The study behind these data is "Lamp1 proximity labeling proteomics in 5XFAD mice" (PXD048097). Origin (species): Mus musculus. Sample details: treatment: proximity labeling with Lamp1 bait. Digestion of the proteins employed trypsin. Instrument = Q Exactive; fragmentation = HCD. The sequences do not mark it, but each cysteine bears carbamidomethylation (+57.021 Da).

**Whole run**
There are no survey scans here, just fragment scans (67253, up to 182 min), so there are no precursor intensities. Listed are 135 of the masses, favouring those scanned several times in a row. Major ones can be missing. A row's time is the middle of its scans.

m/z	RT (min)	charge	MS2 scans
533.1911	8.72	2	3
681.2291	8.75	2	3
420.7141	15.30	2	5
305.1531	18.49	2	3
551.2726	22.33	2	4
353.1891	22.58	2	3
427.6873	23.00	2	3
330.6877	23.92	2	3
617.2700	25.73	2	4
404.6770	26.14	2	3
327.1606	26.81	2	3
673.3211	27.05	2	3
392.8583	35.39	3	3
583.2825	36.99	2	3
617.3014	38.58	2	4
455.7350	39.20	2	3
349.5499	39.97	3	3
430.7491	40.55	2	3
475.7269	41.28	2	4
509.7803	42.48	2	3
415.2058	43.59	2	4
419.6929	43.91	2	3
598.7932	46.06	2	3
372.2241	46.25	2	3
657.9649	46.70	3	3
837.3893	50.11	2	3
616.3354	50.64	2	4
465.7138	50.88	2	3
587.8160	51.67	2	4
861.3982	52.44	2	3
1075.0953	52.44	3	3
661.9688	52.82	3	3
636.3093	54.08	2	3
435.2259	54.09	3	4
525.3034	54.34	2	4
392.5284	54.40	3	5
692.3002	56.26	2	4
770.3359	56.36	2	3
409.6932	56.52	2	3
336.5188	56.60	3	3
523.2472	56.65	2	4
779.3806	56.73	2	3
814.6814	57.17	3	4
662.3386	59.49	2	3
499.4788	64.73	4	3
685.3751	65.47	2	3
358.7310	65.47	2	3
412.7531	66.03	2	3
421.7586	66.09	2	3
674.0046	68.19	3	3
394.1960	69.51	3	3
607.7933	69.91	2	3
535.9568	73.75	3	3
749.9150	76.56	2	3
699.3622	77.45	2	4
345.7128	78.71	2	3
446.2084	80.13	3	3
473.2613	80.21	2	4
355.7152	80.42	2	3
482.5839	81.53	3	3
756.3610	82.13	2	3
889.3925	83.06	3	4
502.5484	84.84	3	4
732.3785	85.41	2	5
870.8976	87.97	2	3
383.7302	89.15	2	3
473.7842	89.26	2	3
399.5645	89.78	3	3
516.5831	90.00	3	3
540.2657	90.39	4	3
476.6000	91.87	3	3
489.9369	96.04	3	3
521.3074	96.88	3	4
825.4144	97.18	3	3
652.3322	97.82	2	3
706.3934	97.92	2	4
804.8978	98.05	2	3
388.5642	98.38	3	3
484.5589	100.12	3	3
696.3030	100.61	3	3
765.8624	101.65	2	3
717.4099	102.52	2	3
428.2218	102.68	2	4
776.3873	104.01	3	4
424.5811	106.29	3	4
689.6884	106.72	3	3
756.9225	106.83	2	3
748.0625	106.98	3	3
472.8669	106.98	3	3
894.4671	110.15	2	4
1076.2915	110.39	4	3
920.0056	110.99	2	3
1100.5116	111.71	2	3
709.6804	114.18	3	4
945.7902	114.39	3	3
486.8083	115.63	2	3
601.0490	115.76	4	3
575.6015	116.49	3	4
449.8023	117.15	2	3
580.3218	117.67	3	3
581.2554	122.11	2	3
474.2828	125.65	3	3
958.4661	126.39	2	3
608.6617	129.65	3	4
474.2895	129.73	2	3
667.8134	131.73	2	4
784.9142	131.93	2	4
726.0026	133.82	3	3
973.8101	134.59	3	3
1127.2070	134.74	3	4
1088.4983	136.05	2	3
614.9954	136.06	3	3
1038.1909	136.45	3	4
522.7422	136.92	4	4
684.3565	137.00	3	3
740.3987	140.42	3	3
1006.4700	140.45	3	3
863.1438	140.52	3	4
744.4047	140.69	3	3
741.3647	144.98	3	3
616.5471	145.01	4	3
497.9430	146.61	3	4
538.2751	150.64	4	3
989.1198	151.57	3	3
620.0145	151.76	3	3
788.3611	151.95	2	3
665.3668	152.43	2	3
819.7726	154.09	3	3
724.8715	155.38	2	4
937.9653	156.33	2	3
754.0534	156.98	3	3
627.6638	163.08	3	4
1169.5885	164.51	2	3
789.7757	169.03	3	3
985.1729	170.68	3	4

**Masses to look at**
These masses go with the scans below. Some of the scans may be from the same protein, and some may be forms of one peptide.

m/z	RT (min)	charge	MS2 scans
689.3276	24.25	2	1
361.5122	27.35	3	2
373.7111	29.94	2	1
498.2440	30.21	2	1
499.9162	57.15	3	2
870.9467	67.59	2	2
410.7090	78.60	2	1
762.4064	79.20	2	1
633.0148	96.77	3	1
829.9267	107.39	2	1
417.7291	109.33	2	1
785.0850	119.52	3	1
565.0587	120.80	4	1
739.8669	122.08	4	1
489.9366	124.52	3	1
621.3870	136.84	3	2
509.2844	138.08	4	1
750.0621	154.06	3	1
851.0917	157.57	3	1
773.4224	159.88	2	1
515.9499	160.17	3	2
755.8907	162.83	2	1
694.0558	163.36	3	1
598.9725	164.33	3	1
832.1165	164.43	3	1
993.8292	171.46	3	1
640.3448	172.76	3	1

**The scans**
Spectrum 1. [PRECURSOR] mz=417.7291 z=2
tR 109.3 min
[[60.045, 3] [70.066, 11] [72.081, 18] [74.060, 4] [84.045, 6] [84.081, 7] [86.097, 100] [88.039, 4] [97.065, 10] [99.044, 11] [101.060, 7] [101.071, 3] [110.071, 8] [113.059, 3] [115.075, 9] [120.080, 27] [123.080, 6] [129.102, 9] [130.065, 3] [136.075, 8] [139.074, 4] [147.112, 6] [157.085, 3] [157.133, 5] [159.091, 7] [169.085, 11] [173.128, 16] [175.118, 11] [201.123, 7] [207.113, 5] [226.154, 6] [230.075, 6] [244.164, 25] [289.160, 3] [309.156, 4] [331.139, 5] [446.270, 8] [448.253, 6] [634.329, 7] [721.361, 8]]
Identified fragments:
* 147.11 = y1 +K
* 244.16 = y2 +P
* 448.25 = y4 +GF
* 634.33 = y5 +W
* 721.36 = y6 +S
* 201.12 = b2 +LS
* 129.10 = y1-H2O
* 226.15 = y2-H2O
* 309.16 = y5-NH3^2
* 173.13 = a2
* 331.14 = internal-SWG
* 60.05 = immonium S
* 70.07 = immonium P
* 84.08 = immonium K-NH3
* 86.10 = immonium L/I
* 120.08 = immonium F
* 159.09 = immonium W
Proposed sequence: LSWGFPK
ID confidence: firm
Also possible: nothing close

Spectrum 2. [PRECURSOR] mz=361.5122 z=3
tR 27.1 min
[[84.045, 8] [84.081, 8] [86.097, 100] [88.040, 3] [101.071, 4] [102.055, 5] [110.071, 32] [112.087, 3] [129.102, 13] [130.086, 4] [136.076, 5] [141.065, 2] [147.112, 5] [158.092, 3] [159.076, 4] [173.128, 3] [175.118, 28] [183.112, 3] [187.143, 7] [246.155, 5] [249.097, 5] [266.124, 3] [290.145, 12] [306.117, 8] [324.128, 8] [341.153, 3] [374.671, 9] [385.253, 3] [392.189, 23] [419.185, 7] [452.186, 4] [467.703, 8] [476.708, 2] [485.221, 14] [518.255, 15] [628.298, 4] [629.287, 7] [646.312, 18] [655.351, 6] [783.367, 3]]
Identified fragments:
* 175.12 = y1 +R
* 290.15 = y2 +D
* 419.19 = y3 +E
* 518.26 = y4 +V
* 646.31 = y5 +Q
* 783.37 = y6 +H
* 392.19 = y6^2
* 485.22 = y8^2 +GE
* 158.09 = y1-NH3
* 628.30 = y5-H2O
* 629.29 = y5-NH3
* 476.71 = y8-NH3^2
* 266.12 = internal-HQ
* 306.12 = internal-GEH-H2O
* 324.13 = internal-GEH
* 452.19 = internal-GEHQ
* 84.05 = immonium E-H2O
* 86.10 = immonium L/I
* 88.04 = immonium D
* 101.07 = immonium Q
* 102.06 = immonium E
* 110.07 = immonium H
* 112.09 = immonium R-NH3
Proposed sequence: IGEHQVEDR
ID confidence: firm
Also possible: nothing close

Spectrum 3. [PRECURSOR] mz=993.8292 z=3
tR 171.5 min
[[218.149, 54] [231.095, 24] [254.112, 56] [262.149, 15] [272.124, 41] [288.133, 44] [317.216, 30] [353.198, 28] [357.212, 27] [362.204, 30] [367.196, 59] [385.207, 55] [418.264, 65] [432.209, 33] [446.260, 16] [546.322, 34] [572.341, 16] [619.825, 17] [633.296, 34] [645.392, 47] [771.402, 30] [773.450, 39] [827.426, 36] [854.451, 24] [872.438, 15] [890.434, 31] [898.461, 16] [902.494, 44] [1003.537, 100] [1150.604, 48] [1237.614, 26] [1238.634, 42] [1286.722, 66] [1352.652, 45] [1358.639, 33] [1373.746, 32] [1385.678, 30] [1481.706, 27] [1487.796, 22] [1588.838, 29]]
Identified fragments:
* 218.15 = y2 +AK
* 418.26 = y4 +SL
* 546.32 = y5 +Q
* 645.39 = y6 +V
* 773.45 = y7 +Q
* 902.49 = y8 +E
* 1003.54 = y9 +T
* 1150.60 = y10 +F
* 1352.65 = y12 +DS
* 1481.71 = y13 +E
* 272.12 = b3 +SPS
* 385.21 = b4 +L
* 827.43 = b8
* 898.46 = b9 +A
* 1385.68 = b14
* 254.11 = b3-H2O
* 367.20 = b4-H2O
* 1238.63 = b13-H2O
* 357.21 = a4
* 231.10 = internal-TE
Proposed sequence: SPSLPPTFAGSLTELEDSFTEQVQSLAK
ID confidence: firm
Also possible: nothing close

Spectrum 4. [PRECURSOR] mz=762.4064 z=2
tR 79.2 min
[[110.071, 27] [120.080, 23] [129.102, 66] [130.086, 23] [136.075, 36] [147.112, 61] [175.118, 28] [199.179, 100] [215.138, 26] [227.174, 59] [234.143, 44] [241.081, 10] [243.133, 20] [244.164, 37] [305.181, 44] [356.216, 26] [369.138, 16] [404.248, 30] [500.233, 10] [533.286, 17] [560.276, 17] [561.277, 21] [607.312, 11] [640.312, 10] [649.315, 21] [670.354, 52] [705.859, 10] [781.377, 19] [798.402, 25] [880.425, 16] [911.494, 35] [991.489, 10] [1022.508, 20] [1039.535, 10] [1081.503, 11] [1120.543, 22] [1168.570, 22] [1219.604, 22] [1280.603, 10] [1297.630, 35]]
Identified fragments:
* 147.11 = y1 +K
* 234.14 = y2 +S
* 305.18 = y3 +A
* 404.25 = y4 +V
* 533.29 = y5 +E
* 670.35 = y6 +H
* 798.40 = y7 +Q
* 911.49 = y8 +L
* 1039.54 = y9 +Q
* 1168.57 = y10 +E
* 1297.63 = y11 +E
* 649.32 = y11^2
* 705.86 = y12^2 +L
* 227.17 = b2 +LL
* 356.22 = b3 +E
* 1120.54 = b9
* 1219.60 = b10 +V
* 129.10 = y1-H2O
* 130.09 = y1-NH3
* 781.38 = y7-NH3
* 1022.51 = y9-NH3
* 1280.60 = y11-NH3
* 640.31 = y11-H2O^2
* 199.18 = a2
* 215.14 = internal-LE-CO
* 243.13 = internal-LE
* 500.23 = internal-LEEQ
* 110.07 = immonium H
Proposed sequence: LLEEQLQHEVASK
ID confidence: firm
Also possible: nothing close

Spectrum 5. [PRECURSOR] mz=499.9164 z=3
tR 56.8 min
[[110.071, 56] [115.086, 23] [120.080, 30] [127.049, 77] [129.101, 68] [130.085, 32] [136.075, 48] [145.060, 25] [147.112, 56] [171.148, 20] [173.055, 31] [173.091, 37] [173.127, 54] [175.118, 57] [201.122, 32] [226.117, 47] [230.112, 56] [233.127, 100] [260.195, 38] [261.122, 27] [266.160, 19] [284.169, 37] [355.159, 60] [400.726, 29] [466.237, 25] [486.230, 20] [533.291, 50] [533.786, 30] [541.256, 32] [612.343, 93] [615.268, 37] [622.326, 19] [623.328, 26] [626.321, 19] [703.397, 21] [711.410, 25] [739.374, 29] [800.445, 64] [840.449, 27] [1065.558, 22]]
Identified fragments:
* 147.11 = y1 +K
* 284.17 = y2 +H
* 612.34 = y6
* 711.41 = y7 +V
* 840.45 = y8 +E
* 1065.56 = y10 +PQ
* 173.06 = b2 +GD
* 129.10 = y1-H2O
* 130.09 = y1-NH3
* 266.16 = y2-H2O
* 145.06 = a2
* 230.11 = internal-GAT
* 355.16 = internal-PQE
* 486.23 = internal-PYPQ
* 110.07 = immonium H
* 136.08 = immonium Y
Proposed sequence: GDPYPQEVGATVHK
ID confidence: firm
Also possible: nothing close

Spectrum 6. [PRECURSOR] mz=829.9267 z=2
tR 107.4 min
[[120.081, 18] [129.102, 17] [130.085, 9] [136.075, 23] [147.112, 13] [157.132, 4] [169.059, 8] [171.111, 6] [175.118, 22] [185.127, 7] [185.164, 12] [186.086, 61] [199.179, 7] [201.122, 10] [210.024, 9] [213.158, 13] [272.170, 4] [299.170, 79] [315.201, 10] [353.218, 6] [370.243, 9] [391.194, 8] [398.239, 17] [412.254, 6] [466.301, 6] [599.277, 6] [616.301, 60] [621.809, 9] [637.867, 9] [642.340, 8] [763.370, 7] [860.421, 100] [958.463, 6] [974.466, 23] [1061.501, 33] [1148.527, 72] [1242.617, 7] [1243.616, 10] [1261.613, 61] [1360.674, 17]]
Identified fragments:
* 175.12 = y1 +R
* 391.19 = y3 +SE
* 616.30 = y6 +PGA
* 763.37 = y7 +F
* 860.42 = y8 +P
* 974.47 = y9 +N
* 1061.50 = y10 +S
* 1148.53 = y11 +S
* 1261.61 = y12 +L
* 1360.67 = y13 +V
* 186.09 = b2 +GQ
* 299.17 = b3 +L
* 398.24 = b4 +V
* 599.28 = y6-NH3
* 169.06 = b2-NH3
* 370.24 = a4
* 185.16 = internal-LV-CO
* 201.12 = internal-LS
* 213.16 = internal-LV
* 120.08 = immonium F
Proposed sequence: GQLVLSSNPFPGASER
ID confidence: firm
Also possible: nothing close

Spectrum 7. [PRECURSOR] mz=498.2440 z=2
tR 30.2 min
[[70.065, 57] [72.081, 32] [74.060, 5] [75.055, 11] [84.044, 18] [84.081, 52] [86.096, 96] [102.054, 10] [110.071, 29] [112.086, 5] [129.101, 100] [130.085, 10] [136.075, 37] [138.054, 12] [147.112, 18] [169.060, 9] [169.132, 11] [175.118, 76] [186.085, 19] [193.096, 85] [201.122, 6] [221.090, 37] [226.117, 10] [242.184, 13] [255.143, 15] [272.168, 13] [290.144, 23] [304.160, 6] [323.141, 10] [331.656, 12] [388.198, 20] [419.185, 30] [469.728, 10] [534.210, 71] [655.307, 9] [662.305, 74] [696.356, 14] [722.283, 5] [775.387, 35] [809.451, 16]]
Identified fragments:
* 175.12 = y1 +R
* 290.14 = y2 +D
* 419.19 = y3 +E
* 534.21 = y4 +D
* 662.31 = y5 +K
* 331.66 = y5^2
* 775.39 = y6 +L
* 388.20 = y6^2
* 469.73 = y7^2 +Y
* 221.09 = b2 +GY
* 323.14 = y5-NH3^2
* 193.10 = a2
* 242.18 = internal-LK
* 84.04 = immonium E-H2O
* 84.08 = immonium K-NH3
* 86.10 = immonium L/I
* 102.05 = immonium E
* 112.09 = immonium R-NH3
* 136.08 = immonium Y
Proposed sequence: GYLKDEDR
ID confidence: firm
Also possible: nothing close

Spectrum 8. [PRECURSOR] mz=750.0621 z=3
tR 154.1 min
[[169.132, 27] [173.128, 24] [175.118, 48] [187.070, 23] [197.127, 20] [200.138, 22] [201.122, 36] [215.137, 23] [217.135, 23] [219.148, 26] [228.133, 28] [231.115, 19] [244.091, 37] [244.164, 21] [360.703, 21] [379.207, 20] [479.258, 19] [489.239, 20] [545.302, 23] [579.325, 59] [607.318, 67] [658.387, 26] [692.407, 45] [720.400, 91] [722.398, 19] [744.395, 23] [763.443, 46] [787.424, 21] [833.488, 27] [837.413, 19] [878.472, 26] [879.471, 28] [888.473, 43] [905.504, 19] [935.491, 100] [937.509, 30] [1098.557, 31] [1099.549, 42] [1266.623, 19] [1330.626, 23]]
Identified fragments:
* 175.12 = y1 +R
* 545.30 = y4 +EQI
* 658.39 = y5 +L
* 787.42 = y6 +E
* 888.47 = y7 +T
* 879.47 = y15^2
* 1098.56 = y9-H2O
* 1099.55 = y9-NH3
* 219.15 = a2
Proposed sequence: FVEDLKESIAEVTELEQIR
ID confidence: good
Also possible: nothing close

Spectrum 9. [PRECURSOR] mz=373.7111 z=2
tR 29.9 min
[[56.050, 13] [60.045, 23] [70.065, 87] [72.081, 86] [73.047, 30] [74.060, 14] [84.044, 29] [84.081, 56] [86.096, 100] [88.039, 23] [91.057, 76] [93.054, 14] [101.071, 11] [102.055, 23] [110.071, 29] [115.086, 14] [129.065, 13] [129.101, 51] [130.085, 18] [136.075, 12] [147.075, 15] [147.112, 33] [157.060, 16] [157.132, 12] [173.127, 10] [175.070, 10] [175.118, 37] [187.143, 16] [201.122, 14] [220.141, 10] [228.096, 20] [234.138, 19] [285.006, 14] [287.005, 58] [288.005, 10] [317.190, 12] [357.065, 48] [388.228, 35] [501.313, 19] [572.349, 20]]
Identified fragments:
* 175.12 = y1 +R
* 317.19 = y3 +AA
* 388.23 = y4 +A
* 501.31 = y5 +L
* 572.35 = y6 +A
* 175.07 = b2 +SS
* 157.06 = b2-H2O
* 228.10 = b3-H2O
* 60.05 = a1
* 147.08 = a2
* 86.10 = immonium L/I
Proposed sequence: SSALAAAR
ID confidence: firm
Also possible: nothing close

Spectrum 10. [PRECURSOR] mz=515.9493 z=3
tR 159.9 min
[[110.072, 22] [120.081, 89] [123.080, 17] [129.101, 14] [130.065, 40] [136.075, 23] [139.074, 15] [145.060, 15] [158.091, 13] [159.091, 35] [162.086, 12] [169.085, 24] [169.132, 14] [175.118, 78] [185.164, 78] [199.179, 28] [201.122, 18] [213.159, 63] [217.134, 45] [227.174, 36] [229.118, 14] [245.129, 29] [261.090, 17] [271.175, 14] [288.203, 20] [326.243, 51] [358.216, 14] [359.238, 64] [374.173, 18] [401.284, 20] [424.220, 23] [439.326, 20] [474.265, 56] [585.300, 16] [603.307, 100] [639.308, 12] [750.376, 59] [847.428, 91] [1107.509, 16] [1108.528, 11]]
Identified fragments:
* 175.12 = y1 +R
* 288.20 = y2 +L
* 359.24 = y3 +A
* 474.27 = y4 +D
* 603.31 = y5 +E
* 750.38 = y6 +F
* 847.43 = y7 +P
* 424.22 = y7^2
* 1107.51 = y9 +ME
* 213.16 = b2 +LV
* 326.24 = b3 +I
* 439.33 = b4 +L
* 158.09 = y1-NH3
* 271.18 = y2-NH3
* 585.30 = y5-H2O
* 185.16 = a2
* 199.18 = internal-IL-CO
* 217.13 = internal-LM-CO
* 227.17 = internal-IL
* 245.13 = internal-LM
* 261.09 = internal-ME
* 358.22 = internal-ILM
* 374.17 = internal-LME
* 120.08 = immonium F
Proposed sequence: LVILMEPFEDALR
ID confidence: firm
Also possible: nothing close

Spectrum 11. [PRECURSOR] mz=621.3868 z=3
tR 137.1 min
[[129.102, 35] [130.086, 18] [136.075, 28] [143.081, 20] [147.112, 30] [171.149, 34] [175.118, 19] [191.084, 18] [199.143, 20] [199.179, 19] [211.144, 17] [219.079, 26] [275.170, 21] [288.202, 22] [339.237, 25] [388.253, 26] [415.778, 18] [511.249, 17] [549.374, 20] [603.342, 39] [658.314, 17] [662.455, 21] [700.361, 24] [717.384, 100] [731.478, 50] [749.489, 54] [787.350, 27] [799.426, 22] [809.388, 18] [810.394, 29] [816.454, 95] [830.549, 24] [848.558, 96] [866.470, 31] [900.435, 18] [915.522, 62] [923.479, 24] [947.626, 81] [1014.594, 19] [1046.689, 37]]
Identified fragments:
* 147.11 = y1 +K
* 275.17 = y2 +Q
* 388.25 = y3 +L
* 603.34 = y5 +SQ
* 717.38 = y6 +N
* 816.45 = y7 +V
* 915.52 = y8 +V
* 1014.59 = y9 +V
* 339.24 = b3 +KPI
* 549.37 = b5 +PL
* 662.46 = b6 +L
* 749.49 = b7 +S
* 848.56 = b8 +V
* 947.63 = b9 +V
* 1046.69 = b10 +V
* 129.10 = y1-H2O
* 130.09 = y1-NH3
* 700.36 = y6-NH3
* 799.43 = y7-NH3
* 731.48 = b7-H2O
* 830.55 = b8-H2O
* 415.78 = b8-H2O^2
* 171.15 = internal-VV-CO
* 199.14 = internal-VV
* 211.14 = internal-PI
Proposed sequence: KPIPLLSVVVVNSQLQK
ID confidence: firm
Also possible: nothing close

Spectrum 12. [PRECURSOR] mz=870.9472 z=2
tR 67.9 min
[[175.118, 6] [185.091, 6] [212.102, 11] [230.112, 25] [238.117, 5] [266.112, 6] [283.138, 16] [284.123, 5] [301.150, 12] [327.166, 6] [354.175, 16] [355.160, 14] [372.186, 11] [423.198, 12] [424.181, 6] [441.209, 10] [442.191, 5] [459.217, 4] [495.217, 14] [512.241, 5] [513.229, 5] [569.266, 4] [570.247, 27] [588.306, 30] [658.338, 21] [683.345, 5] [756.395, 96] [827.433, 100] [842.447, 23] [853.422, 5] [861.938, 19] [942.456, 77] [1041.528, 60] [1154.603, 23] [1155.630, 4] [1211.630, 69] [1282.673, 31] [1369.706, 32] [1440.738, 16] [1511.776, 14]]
Identified fragments:
* 175.12 = y1 +R
* 588.31 = y6
* 756.40 = y8 +PA
* 827.43 = y9 +A
* 942.46 = y10 +D
* 1041.53 = y11 +V
* 1154.60 = y12 +L
* 1211.63 = y13 +G
* 1282.67 = y14 +A
* 1369.71 = y15 +S
* 1440.74 = y16 +A
* 1511.78 = y17 +A
* 230.11 = b2 +QT
* 301.15 = b3 +A
* 372.19 = b4 +A
* 459.22 = b5 +S
* 212.10 = b2-H2O
* 283.14 = b3-H2O
* 284.12 = b3-NH3
* 354.18 = b4-H2O
* 355.16 = b4-NH3
* 441.21 = b5-H2O
* 442.19 = b5-NH3
* 512.24 = b6-H2O
* 513.23 = b6-NH3
* 569.27 = b7-H2O
* 570.25 = b7-NH3
* 861.94 = p-H2O^2
* 185.09 = internal-PS
* 327.17 = internal-APSA
Proposed sequence: QTAASAGLVDAPAPSAASR
ID confidence: firm
Also possible: nothing close

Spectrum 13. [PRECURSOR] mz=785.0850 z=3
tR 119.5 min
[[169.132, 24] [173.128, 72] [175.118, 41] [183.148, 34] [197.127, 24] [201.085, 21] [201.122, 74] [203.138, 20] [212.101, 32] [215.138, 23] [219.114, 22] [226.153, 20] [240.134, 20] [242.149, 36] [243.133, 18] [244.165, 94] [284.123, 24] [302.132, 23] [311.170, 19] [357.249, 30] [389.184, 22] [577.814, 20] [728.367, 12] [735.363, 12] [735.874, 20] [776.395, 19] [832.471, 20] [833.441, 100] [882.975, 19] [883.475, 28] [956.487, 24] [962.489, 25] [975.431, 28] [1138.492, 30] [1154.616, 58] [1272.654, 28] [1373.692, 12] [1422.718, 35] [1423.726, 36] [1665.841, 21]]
Identified fragments:
* 244.17 = y2 +PK
* 728.37 = y13^2
* 833.44 = y15^2 +PL
* 882.98 = y16^2 +V
* 956.49 = y17^2 +M(ox)
* 201.12 = b2 +SL
* 226.15 = y2-H2O
* 776.40 = y14-NH3^2
* 173.13 = a2
* 389.18 = internal-LQM(ox)
* 883.48 = y16^2 iso1
Proposed sequence: SLLQM(ox)VPLDEGTSERPLQVPK
ID confidence: good
Also possible: nothing close

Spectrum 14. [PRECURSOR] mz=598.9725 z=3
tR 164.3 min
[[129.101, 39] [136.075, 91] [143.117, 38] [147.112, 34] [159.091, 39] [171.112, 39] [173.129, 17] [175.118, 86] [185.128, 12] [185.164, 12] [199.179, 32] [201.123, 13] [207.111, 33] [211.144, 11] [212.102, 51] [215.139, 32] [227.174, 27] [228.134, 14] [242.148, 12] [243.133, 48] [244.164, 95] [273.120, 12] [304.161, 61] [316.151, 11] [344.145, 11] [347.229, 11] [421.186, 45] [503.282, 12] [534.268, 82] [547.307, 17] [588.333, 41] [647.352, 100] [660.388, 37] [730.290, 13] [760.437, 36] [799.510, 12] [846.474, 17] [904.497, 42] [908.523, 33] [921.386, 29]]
Identified fragments:
* 175.12 = y1 +R
* 421.19 = y3 +MD
* 534.27 = y4 +L
* 647.35 = y5 +L
* 760.44 = y6 +L
* 171.11 = b2 +IG
* 921.39 = b8
* 273.12 = y2-NH3
* 143.12 = a2
Proposed sequence: IGSEEFEELLLLMDR isolated at M+1
ID confidence: firm
Also possible: nothing close

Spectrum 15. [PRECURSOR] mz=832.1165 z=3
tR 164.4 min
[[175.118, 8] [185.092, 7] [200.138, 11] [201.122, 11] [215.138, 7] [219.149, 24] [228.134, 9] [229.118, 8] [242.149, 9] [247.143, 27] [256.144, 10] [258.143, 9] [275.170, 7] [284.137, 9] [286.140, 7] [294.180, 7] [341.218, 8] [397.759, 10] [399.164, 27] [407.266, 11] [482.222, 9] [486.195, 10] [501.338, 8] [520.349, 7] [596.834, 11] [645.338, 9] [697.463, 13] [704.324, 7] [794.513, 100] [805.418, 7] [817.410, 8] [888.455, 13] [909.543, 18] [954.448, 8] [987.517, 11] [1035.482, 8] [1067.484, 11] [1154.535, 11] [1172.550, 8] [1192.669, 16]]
Identified fragments:
* 275.17 = y2 +QK
* 501.34 = y4 +LI
* 697.46 = y6 +PV
* 794.51 = y7 +P
* 397.76 = y7^2
* 909.54 = y8 +D
* 1192.67 = y10 +PW
* 596.83 = y10^2
* 704.32 = b6
* 817.41 = b7 +L
* 258.14 = y2-NH3
* 185.09 = b2-H2O
* 201.12 = internal-LS
* 229.12 = internal-EV
* 242.15 = internal-IQ
* 256.14 = internal-PW-CO
* 284.14 = internal-PW
* 286.14 = internal-IDG
* 294.18 = internal-PPV
* 399.16 = internal-PWD
* 407.27 = internal-PPVL
* 486.20 = internal-SPWD
* 520.35 = internal-PPVLI
Proposed sequence: TTSEVWLIDGLSPWDPPVLIQK
ID confidence: good
Also possible: nothing close

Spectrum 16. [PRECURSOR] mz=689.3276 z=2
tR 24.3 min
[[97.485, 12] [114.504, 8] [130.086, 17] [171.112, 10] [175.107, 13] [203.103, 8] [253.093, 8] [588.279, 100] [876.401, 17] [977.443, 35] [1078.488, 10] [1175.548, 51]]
Identified fragments:
* 876.40 = y7
* 977.44 = y8 +T
* 1078.49 = y9 +T
* 1175.55 = y10 +P
* 588.28 = y10^2
* 203.10 = b2 +TT
* 175.11 = a2
Proposed sequence: TTPTTAEEDKER
ID confidence: good
Also possible: nothing close

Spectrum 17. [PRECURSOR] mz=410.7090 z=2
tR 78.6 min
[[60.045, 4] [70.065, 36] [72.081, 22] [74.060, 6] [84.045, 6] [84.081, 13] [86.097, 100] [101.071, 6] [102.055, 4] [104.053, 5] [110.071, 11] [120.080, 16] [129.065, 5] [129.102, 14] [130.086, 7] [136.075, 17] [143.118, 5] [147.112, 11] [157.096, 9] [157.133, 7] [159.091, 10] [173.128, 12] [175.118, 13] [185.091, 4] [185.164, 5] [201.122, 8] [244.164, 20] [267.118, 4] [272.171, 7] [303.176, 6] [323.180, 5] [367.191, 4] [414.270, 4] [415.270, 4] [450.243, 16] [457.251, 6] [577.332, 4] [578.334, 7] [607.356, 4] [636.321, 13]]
Identified fragments:
* 175.12 = y1 +R
* 303.18 = y3 +GA
* 450.24 = y4 +F
* 636.32 = y5 +W
* 367.19 = y6^2 +P
* 185.09 = b2 +SP
* 60.05 = a1
* 157.10 = a2
* 70.07 = immonium P
* 120.08 = immonium F
* 159.09 = immonium W
Proposed sequence: SPWFGAR
ID confidence: firm
Also possible: nothing close

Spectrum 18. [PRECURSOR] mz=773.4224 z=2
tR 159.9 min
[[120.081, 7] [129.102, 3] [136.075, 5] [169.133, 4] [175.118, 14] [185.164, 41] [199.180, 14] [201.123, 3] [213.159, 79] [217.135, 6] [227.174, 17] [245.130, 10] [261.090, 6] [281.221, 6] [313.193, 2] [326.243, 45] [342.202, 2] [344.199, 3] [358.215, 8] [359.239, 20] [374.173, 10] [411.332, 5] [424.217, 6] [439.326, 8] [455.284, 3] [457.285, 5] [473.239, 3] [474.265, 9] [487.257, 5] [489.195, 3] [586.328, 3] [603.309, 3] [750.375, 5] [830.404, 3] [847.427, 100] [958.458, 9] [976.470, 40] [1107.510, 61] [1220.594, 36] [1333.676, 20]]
Same neutral mass as scan 10, in a different charge state and at about the same time. The peaks in common include that scan's y1, y3, y4, y5, y6, y7, y7^2 and y9.
Identified fragments:
* 175.12 = y1 +R
* 359.24 = y3 +AL
* 474.27 = y4 +D
* 603.31 = y5 +E
* 750.38 = y6 +F
* 847.43 = y7 +P
* 424.22 = y7^2
* 976.47 = y8 +E
* 1107.51 = y9 +M
* 1220.59 = y10 +L
* 1333.68 = y11 +I
* 213.16 = b2 +LV
* 326.24 = b3 +I
* 439.33 = b4 +L
* 830.40 = y7-NH3
* 958.46 = y8-H2O
* 185.16 = a2
* 411.33 = a4
* 199.18 = internal-IL-CO
* 217.14 = internal-LM-CO
* 227.17 = internal-IL
* 245.13 = internal-LM
* 261.09 = internal-ME
* 358.22 = internal-ILM
* 374.17 = internal-LME
* 457.29 = internal-VILM
* 487.26 = internal-ILME
* 489.20 = internal-PFED
* 120.08 = immonium F
Proposed sequence: LVILMEPFEDALR
ID confidence: firm
Also possible: nothing close

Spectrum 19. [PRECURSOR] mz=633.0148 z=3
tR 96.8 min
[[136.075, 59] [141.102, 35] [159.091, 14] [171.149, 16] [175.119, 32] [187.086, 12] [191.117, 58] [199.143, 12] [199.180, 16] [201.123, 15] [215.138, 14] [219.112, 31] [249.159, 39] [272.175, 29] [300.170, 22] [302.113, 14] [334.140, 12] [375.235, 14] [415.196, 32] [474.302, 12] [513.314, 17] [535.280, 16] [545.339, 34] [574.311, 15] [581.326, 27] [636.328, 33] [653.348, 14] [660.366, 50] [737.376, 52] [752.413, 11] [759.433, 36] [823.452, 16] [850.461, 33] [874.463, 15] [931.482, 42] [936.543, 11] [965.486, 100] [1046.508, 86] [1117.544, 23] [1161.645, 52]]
Identified fragments:
* 175.12 = y1 +R
* 653.35 = y5
* 752.41 = y6 +V
* 823.45 = y7 +A
* 936.54 = y8 +L
* 1161.65 = y10 +PQ
* 581.33 = y10^2
* 249.16 = a2
* 136.08 = immonium Y
Proposed sequence: IYSGTLTPQLAVHNINR
ID confidence: good
Also possible: nothing close

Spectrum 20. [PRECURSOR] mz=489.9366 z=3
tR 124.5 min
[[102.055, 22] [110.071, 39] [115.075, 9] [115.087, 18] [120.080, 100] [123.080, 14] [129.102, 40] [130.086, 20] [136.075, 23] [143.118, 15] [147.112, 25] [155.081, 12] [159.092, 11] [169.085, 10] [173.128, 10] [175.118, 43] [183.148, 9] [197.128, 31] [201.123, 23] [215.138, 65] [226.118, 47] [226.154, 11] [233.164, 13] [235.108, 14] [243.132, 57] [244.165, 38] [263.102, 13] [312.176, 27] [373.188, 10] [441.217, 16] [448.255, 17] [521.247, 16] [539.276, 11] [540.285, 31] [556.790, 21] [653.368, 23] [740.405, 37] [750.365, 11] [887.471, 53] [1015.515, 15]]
Identified fragments:
* 175.12 = y1 +R
* 312.18 = y2 +H
* 441.22 = y3 +E
* 540.29 = y4 +V
* 653.37 = y5 +I
* 740.41 = y6 +S
* 887.47 = y7 +F
* 1015.52 = y8 +Q
* 556.79 = y9^2 +P
* 243.13 = b2 +IE
* 215.14 = a2
* 173.13 = internal-SI-CO
* 201.12 = internal-SI
* 226.12 = internal-PQ
* 235.11 = internal-FS
* 373.19 = internal-PQF
* 102.06 = immonium E
* 110.07 = immonium H
* 120.08 = immonium F
Proposed sequence: IELPQFSIVEHR
ID confidence: firm
Also possible: nothing close

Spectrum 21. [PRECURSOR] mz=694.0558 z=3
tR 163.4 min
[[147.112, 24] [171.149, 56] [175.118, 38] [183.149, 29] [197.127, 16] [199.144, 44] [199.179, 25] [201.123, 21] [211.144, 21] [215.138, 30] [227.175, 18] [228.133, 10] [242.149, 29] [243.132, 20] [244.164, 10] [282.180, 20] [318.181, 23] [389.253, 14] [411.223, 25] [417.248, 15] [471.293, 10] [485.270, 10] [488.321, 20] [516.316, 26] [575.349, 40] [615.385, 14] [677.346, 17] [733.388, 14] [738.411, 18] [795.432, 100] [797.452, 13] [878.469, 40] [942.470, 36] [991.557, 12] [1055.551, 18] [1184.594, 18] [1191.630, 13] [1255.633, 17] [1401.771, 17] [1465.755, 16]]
Identified fragments:
* 175.12 = y1 +R
* 488.32 = y4 +TVL
* 575.35 = y5 +S
* 738.41 = y6 +Y
* 795.43 = y7 +G
* 942.47 = y8 +M(ox)
* 1055.55 = y9 +I
* 1184.59 = y10 +E
* 1255.63 = y11 +A
* 1465.76 = y13 +PL
* 733.39 = y13^2
* 199.14 = b2 +VV
* 516.32 = b5 +LGF
* 615.39 = b6 +V
* 471.29 = y4-NH3
* 878.47 = y8-CH4SO
* 991.56 = y9-CH4SO
* 1191.63 = y11-CH4SO
* 1401.77 = y13-CH4SO
* 171.15 = a2
* 183.15 = internal-PL-CO
* 197.13 = internal-VP
* 201.12 = internal-TV
* 211.14 = internal-PL
* 215.14 = internal-EI-CO
* 243.13 = internal-EI
* 282.18 = internal-PLA
* 318.18 = internal-LGF
* 411.22 = internal-PLAE
* 417.25 = internal-VLGF
Proposed sequence: VVLGFVPLAEIM(ox)GYSTVLR
ID confidence: firm
Also possible: nothing close

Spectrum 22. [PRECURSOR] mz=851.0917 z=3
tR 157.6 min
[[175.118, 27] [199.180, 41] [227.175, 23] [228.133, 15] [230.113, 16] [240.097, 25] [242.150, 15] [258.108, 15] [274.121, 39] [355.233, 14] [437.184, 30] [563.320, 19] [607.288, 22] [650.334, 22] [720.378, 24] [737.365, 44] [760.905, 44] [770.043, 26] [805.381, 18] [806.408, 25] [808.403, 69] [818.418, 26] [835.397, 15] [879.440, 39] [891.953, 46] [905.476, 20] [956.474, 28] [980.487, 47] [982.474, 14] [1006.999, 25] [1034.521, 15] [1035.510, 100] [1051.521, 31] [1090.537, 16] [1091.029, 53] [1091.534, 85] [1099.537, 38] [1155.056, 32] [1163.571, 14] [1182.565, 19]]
Identified fragments:
* 175.12 = y1 +R
* 563.32 = y4 +FLQ
* 806.41 = y6 +QD
* 905.48 = y7 +V
* 1034.52 = y8 +E
* 1091.53 = y9 +G
* 956.47 = b10-CH4SO
* 1099.54 = b11-H2O
* 1182.57 = b12-CH4SO
Proposed sequence: TGILM(ox)LNM(ox)GGPETLGEVQDFLQR
ID confidence: good
Also possible: nothing close
Probably co-isolated: LCYVALDFEQEMATAASSSSLEK/3 at m/z 850.73, with b2 274.12, b3 437.18, b5 607.29, y6 650.33, y7 737.37, y8 808.40, b7 835.40, y10 980.49, y11 1051.52

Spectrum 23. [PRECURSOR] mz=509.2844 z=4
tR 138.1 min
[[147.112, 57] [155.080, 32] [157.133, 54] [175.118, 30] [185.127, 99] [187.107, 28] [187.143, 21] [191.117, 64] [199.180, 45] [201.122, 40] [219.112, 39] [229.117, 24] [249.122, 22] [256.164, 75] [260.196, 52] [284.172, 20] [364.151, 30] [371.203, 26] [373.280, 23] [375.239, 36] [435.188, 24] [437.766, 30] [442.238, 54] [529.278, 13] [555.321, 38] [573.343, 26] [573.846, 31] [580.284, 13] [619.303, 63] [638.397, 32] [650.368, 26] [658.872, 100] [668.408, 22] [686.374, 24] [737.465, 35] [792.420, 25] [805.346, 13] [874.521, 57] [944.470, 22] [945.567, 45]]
Identified fragments:
* 147.11 = y1 +K
* 260.20 = y2 +L
* 373.28 = y3 +L
* 187.14 = y3^2
* 638.40 = y5 +QH
* 737.47 = y6 +V
* 874.52 = y7 +H
* 437.77 = y7^2
* 945.57 = y8 +A
* 573.34 = y10^2 +SL
* 658.87 = y12^2 +GN
* 185.13 = b2 +IA
* 256.16 = b3 +A
* 619.30 = b6 +FTD
* 157.13 = a2
* 191.12 = internal-AF-CO
* 201.12 = internal-SL
* 219.11 = internal-AF
* 249.12 = internal-FT
* 364.15 = internal-FTD
* 435.19 = internal-AFTD
* 573.85 = y10^2 iso1
Proposed sequence: IAAFTDVGNSLAHVQHLLK
ID confidence: firm
Also possible: nothing close

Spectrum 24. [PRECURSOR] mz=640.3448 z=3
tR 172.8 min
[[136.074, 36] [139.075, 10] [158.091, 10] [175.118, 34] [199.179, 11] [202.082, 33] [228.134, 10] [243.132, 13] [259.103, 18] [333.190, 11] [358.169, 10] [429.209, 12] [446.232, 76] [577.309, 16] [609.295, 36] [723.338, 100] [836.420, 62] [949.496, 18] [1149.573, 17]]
Identified fragments:
* 175.12 = y1 +R
* 446.23 = y4 +PSS
* 609.30 = y5 +Y
* 723.34 = y6 +N
* 836.42 = y7 +L
* 949.50 = y8 +L
* 1149.57 = y10 +EA
* 202.08 = b2 +NS
* 259.10 = b3 +G
* 358.17 = b4 +V
* 158.09 = y1-NH3
* 429.21 = y4-NH3
* 228.13 = internal-LN
* 243.13 = internal-IE
* 136.07 = immonium Y
Proposed sequence: NSGVVSLIEALLNYPSSR
ID confidence: firm
Also possible: nothing close

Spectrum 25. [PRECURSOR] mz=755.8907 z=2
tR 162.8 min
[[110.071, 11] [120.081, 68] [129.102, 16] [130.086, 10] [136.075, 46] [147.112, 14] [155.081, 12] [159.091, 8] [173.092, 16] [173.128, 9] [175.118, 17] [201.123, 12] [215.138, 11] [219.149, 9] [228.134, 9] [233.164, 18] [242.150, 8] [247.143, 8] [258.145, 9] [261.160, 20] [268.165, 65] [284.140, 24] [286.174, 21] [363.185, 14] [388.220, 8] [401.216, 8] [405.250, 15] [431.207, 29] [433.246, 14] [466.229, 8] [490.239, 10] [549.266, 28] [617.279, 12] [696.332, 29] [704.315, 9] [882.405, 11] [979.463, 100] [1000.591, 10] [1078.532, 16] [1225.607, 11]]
Identified fragments:
* 147.11 = y1 +K
* 363.19 = y3 +SE
* 549.27 = y4 +W
* 696.33 = y5 +F
* 882.41 = y6 +W
* 979.46 = y7 +P
* 490.24 = y7^2
* 1078.53 = y8 +V
* 1225.61 = y9 +F
* 173.09 = b2 +AT
* 286.17 = b3 +I
* 433.25 = b4 +F
* 129.10 = y1-H2O
* 130.09 = y1-NH3
* 258.15 = y2-H2O
* 155.08 = b2-H2O
* 268.17 = b3-H2O
* 405.25 = a4
* 215.14 = internal-TI
* 219.15 = internal-FV-CO
* 233.16 = internal-IF-CO
* 247.14 = internal-FV
* 261.16 = internal-IF
* 284.14 = internal-PW
* 431.21 = internal-PWF
* 704.32 = internal-PWFWS
* 120.08 = immonium F
* 159.09 = immonium W
Proposed sequence: ATIFVPWFWSEK
ID confidence: firm
Also possible: nothing close

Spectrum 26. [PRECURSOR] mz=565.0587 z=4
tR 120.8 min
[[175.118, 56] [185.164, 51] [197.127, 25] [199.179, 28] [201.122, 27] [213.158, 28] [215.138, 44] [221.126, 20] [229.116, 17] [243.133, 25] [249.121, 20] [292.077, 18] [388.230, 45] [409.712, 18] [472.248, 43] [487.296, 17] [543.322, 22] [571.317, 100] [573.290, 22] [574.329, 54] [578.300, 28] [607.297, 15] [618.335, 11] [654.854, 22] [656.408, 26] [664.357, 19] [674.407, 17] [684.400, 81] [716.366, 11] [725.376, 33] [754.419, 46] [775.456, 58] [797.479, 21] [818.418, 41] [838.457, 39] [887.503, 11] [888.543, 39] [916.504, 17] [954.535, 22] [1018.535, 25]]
Identified fragments:
* 175.12 = y1 +R
* 388.23 = y3 +VN
* 487.30 = y4 +V
* 574.33 = y5 +S
* 818.42 = y7 +PM(ox)
* 409.71 = y7^2
* 1018.54 = y9 +SL
* 578.30 = y10^2 +H
* 472.25 = b4
* 571.32 = b5 +V
* 684.40 = b6 +I
* 797.48 = b7 +L
* 754.42 = y7-CH4SO
* 954.54 = y9-CH4SO
* 654.85 = b12-H2O^2
* 543.32 = a5
* 656.41 = a6
* 185.16 = internal-VI-CO
* 201.12 = internal-SL
* 213.16 = internal-VI
* 229.12 = internal-EV
Proposed sequence: RSEVVILFSAHSLPM(ox)SVVNR
ID confidence: firm
Also possible: nothing close

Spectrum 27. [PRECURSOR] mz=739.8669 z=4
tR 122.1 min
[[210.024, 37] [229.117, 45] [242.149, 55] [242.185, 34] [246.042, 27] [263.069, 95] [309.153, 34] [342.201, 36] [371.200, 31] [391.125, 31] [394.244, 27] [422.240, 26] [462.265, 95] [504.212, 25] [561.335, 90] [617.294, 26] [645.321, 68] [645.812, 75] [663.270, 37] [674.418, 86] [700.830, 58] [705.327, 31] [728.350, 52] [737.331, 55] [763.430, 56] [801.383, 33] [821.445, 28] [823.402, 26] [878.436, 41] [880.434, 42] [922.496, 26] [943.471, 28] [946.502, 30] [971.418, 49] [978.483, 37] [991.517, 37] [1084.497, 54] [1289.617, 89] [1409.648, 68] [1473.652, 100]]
Identified fragments:
* 371.20 = y3 +SHK
* 728.35 = y6 +IED
* 1289.62 = y12
* 645.32 = y12^2
* 880.43 = y16^2
* 943.47 = y26^3
* 663.27 = b7
* 971.42 = b10 +PPN
* 1084.50 = b11 +I
* 700.83 = y13-H2O^2
* 309.15 = internal-PPN
* 342.20 = internal-ILD
* 422.24 = internal-PPNI
Proposed sequence: GAGEGYQPPNIILDIQ(deam)PGGNHVIEDSHK
ID confidence: tentative
Also possible: GAGEGYQPPNIILDIQPGGNHVIEDSHK isolated at M+1 - speculative
A deamidated peptide is hard to tell from a heavier isotope of the unmodified one.

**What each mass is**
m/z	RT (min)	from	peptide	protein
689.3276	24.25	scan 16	TTPTTAEEDKER	Nudt17
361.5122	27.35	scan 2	IGEHQVEDR	Syn2
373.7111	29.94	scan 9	SSALAAAR	Gfm2
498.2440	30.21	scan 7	GYLKDEDR	Acsl6
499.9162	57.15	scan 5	GDPYPQEVGATVHK	Fech
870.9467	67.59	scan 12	QTAASAGLVDAPAPSAASR	Syn2
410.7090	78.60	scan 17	SPWFGAR	Gprasp1
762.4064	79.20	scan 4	LLEEQLQHEVASK	Ktn1
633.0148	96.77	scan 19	IYSGTLTPQLAVHNINR	Gfm2
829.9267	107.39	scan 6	GQLVLSSNPFPGASER	Nudt17
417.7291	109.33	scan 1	LSWGFPK	Nudt17
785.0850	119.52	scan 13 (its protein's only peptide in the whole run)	SLLQM(ox)VPLDEGTSERPLQVPK	Ocrl (rests on one peptide)
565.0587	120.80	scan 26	RSEVVILFSAHSLPM(ox)SVVNR	Fech
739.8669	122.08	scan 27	GAGEGYQPPNIILDIQ(deam)PGGNHVIEDSHK (only a guess)	Prepl, if the peptide is right
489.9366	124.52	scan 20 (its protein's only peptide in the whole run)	IELPQFSIVEHR	Gabrb3 (rests on one peptide)
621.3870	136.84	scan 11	KPIPLLSVVVVNSQLQK	Them4
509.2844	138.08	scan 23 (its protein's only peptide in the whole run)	IAAFTDVGNSLAHVQHLLK	Mcf2l (rests on one peptide)
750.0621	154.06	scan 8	FVEDLKESIAEVTELEQIR	Iqsec3
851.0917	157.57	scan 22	TGILM(ox)LNM(ox)GGPETLGEVQDFLQR	Fech
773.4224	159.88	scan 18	LVILMEPFEDALR	Acsl6
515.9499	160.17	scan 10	LVILMEPFEDALR	Acsl6
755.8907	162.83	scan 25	ATIFVPWFWSEK	Gprasp1
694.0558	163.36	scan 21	VVLGFVPLAEIM(ox)GYSTVLR	Gfm2
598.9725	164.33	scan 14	IGSEEFEELLLLMDR isolated at M+1	Gprasp1
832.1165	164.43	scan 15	TTSEVWLIDGLSPWDPPVLIQK	Prepl
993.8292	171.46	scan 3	SPSLPPTFAGSLTELEDSFTEQVQSLAK	Iqsec3
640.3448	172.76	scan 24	NSGVVSLIEALLNYPSSR	Gprasp1

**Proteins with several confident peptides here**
- Scans 1, 6 and 16: 3 peptides of m7GpppN-mRNA hydrolase NUDT17 (Nudt17, Q9CWD3). These scans cover residues 45-60, 172-178 and 267-278 of its 296 residues.
- Scans 2 and 12: 2 peptides of Synapsin-2 (Syn2, Q64332). These scans cover residues 94-112 and 396-404 of its 586 residues.
- Scans 3 and 8: 2 peptides of IQ motif and SEC7 domain-containing protein 3 (Iqsec3, Q3TES0). These scans cover residues 381-408 and 974-992 of its 1195 residues.
- Scans 5, 22 and 26: 3 peptides of Ferrochelatase, mitochondrial (Fech, P22315). These scans cover residues 68-90 and 252-285 of its 422 residues.
- Scans 7, 10 and 18: 2 peptides of Long-chain-fatty-acid--CoA ligase 6 (Acsl6, Q91WC3). These scans cover residues 223-235 and 518-525 of its 697 residues.
- Scans 9, 19 and 21: 3 peptides of Ribosome-releasing factor 2, mitochondrial (Gfm2, Q8R2Q4). These scans cover residues 388-404, 452-459 and 723-741 of its 779 residues.
- Scans 14, 17, 24 and 25: 4 peptides of G-protein coupled receptor-associated sorting protein 1 (Gprasp1, Q5U4C1). These scans cover residues 573-584, 639-645, 1101-1115 and 1144-1161 of its 1347 residues.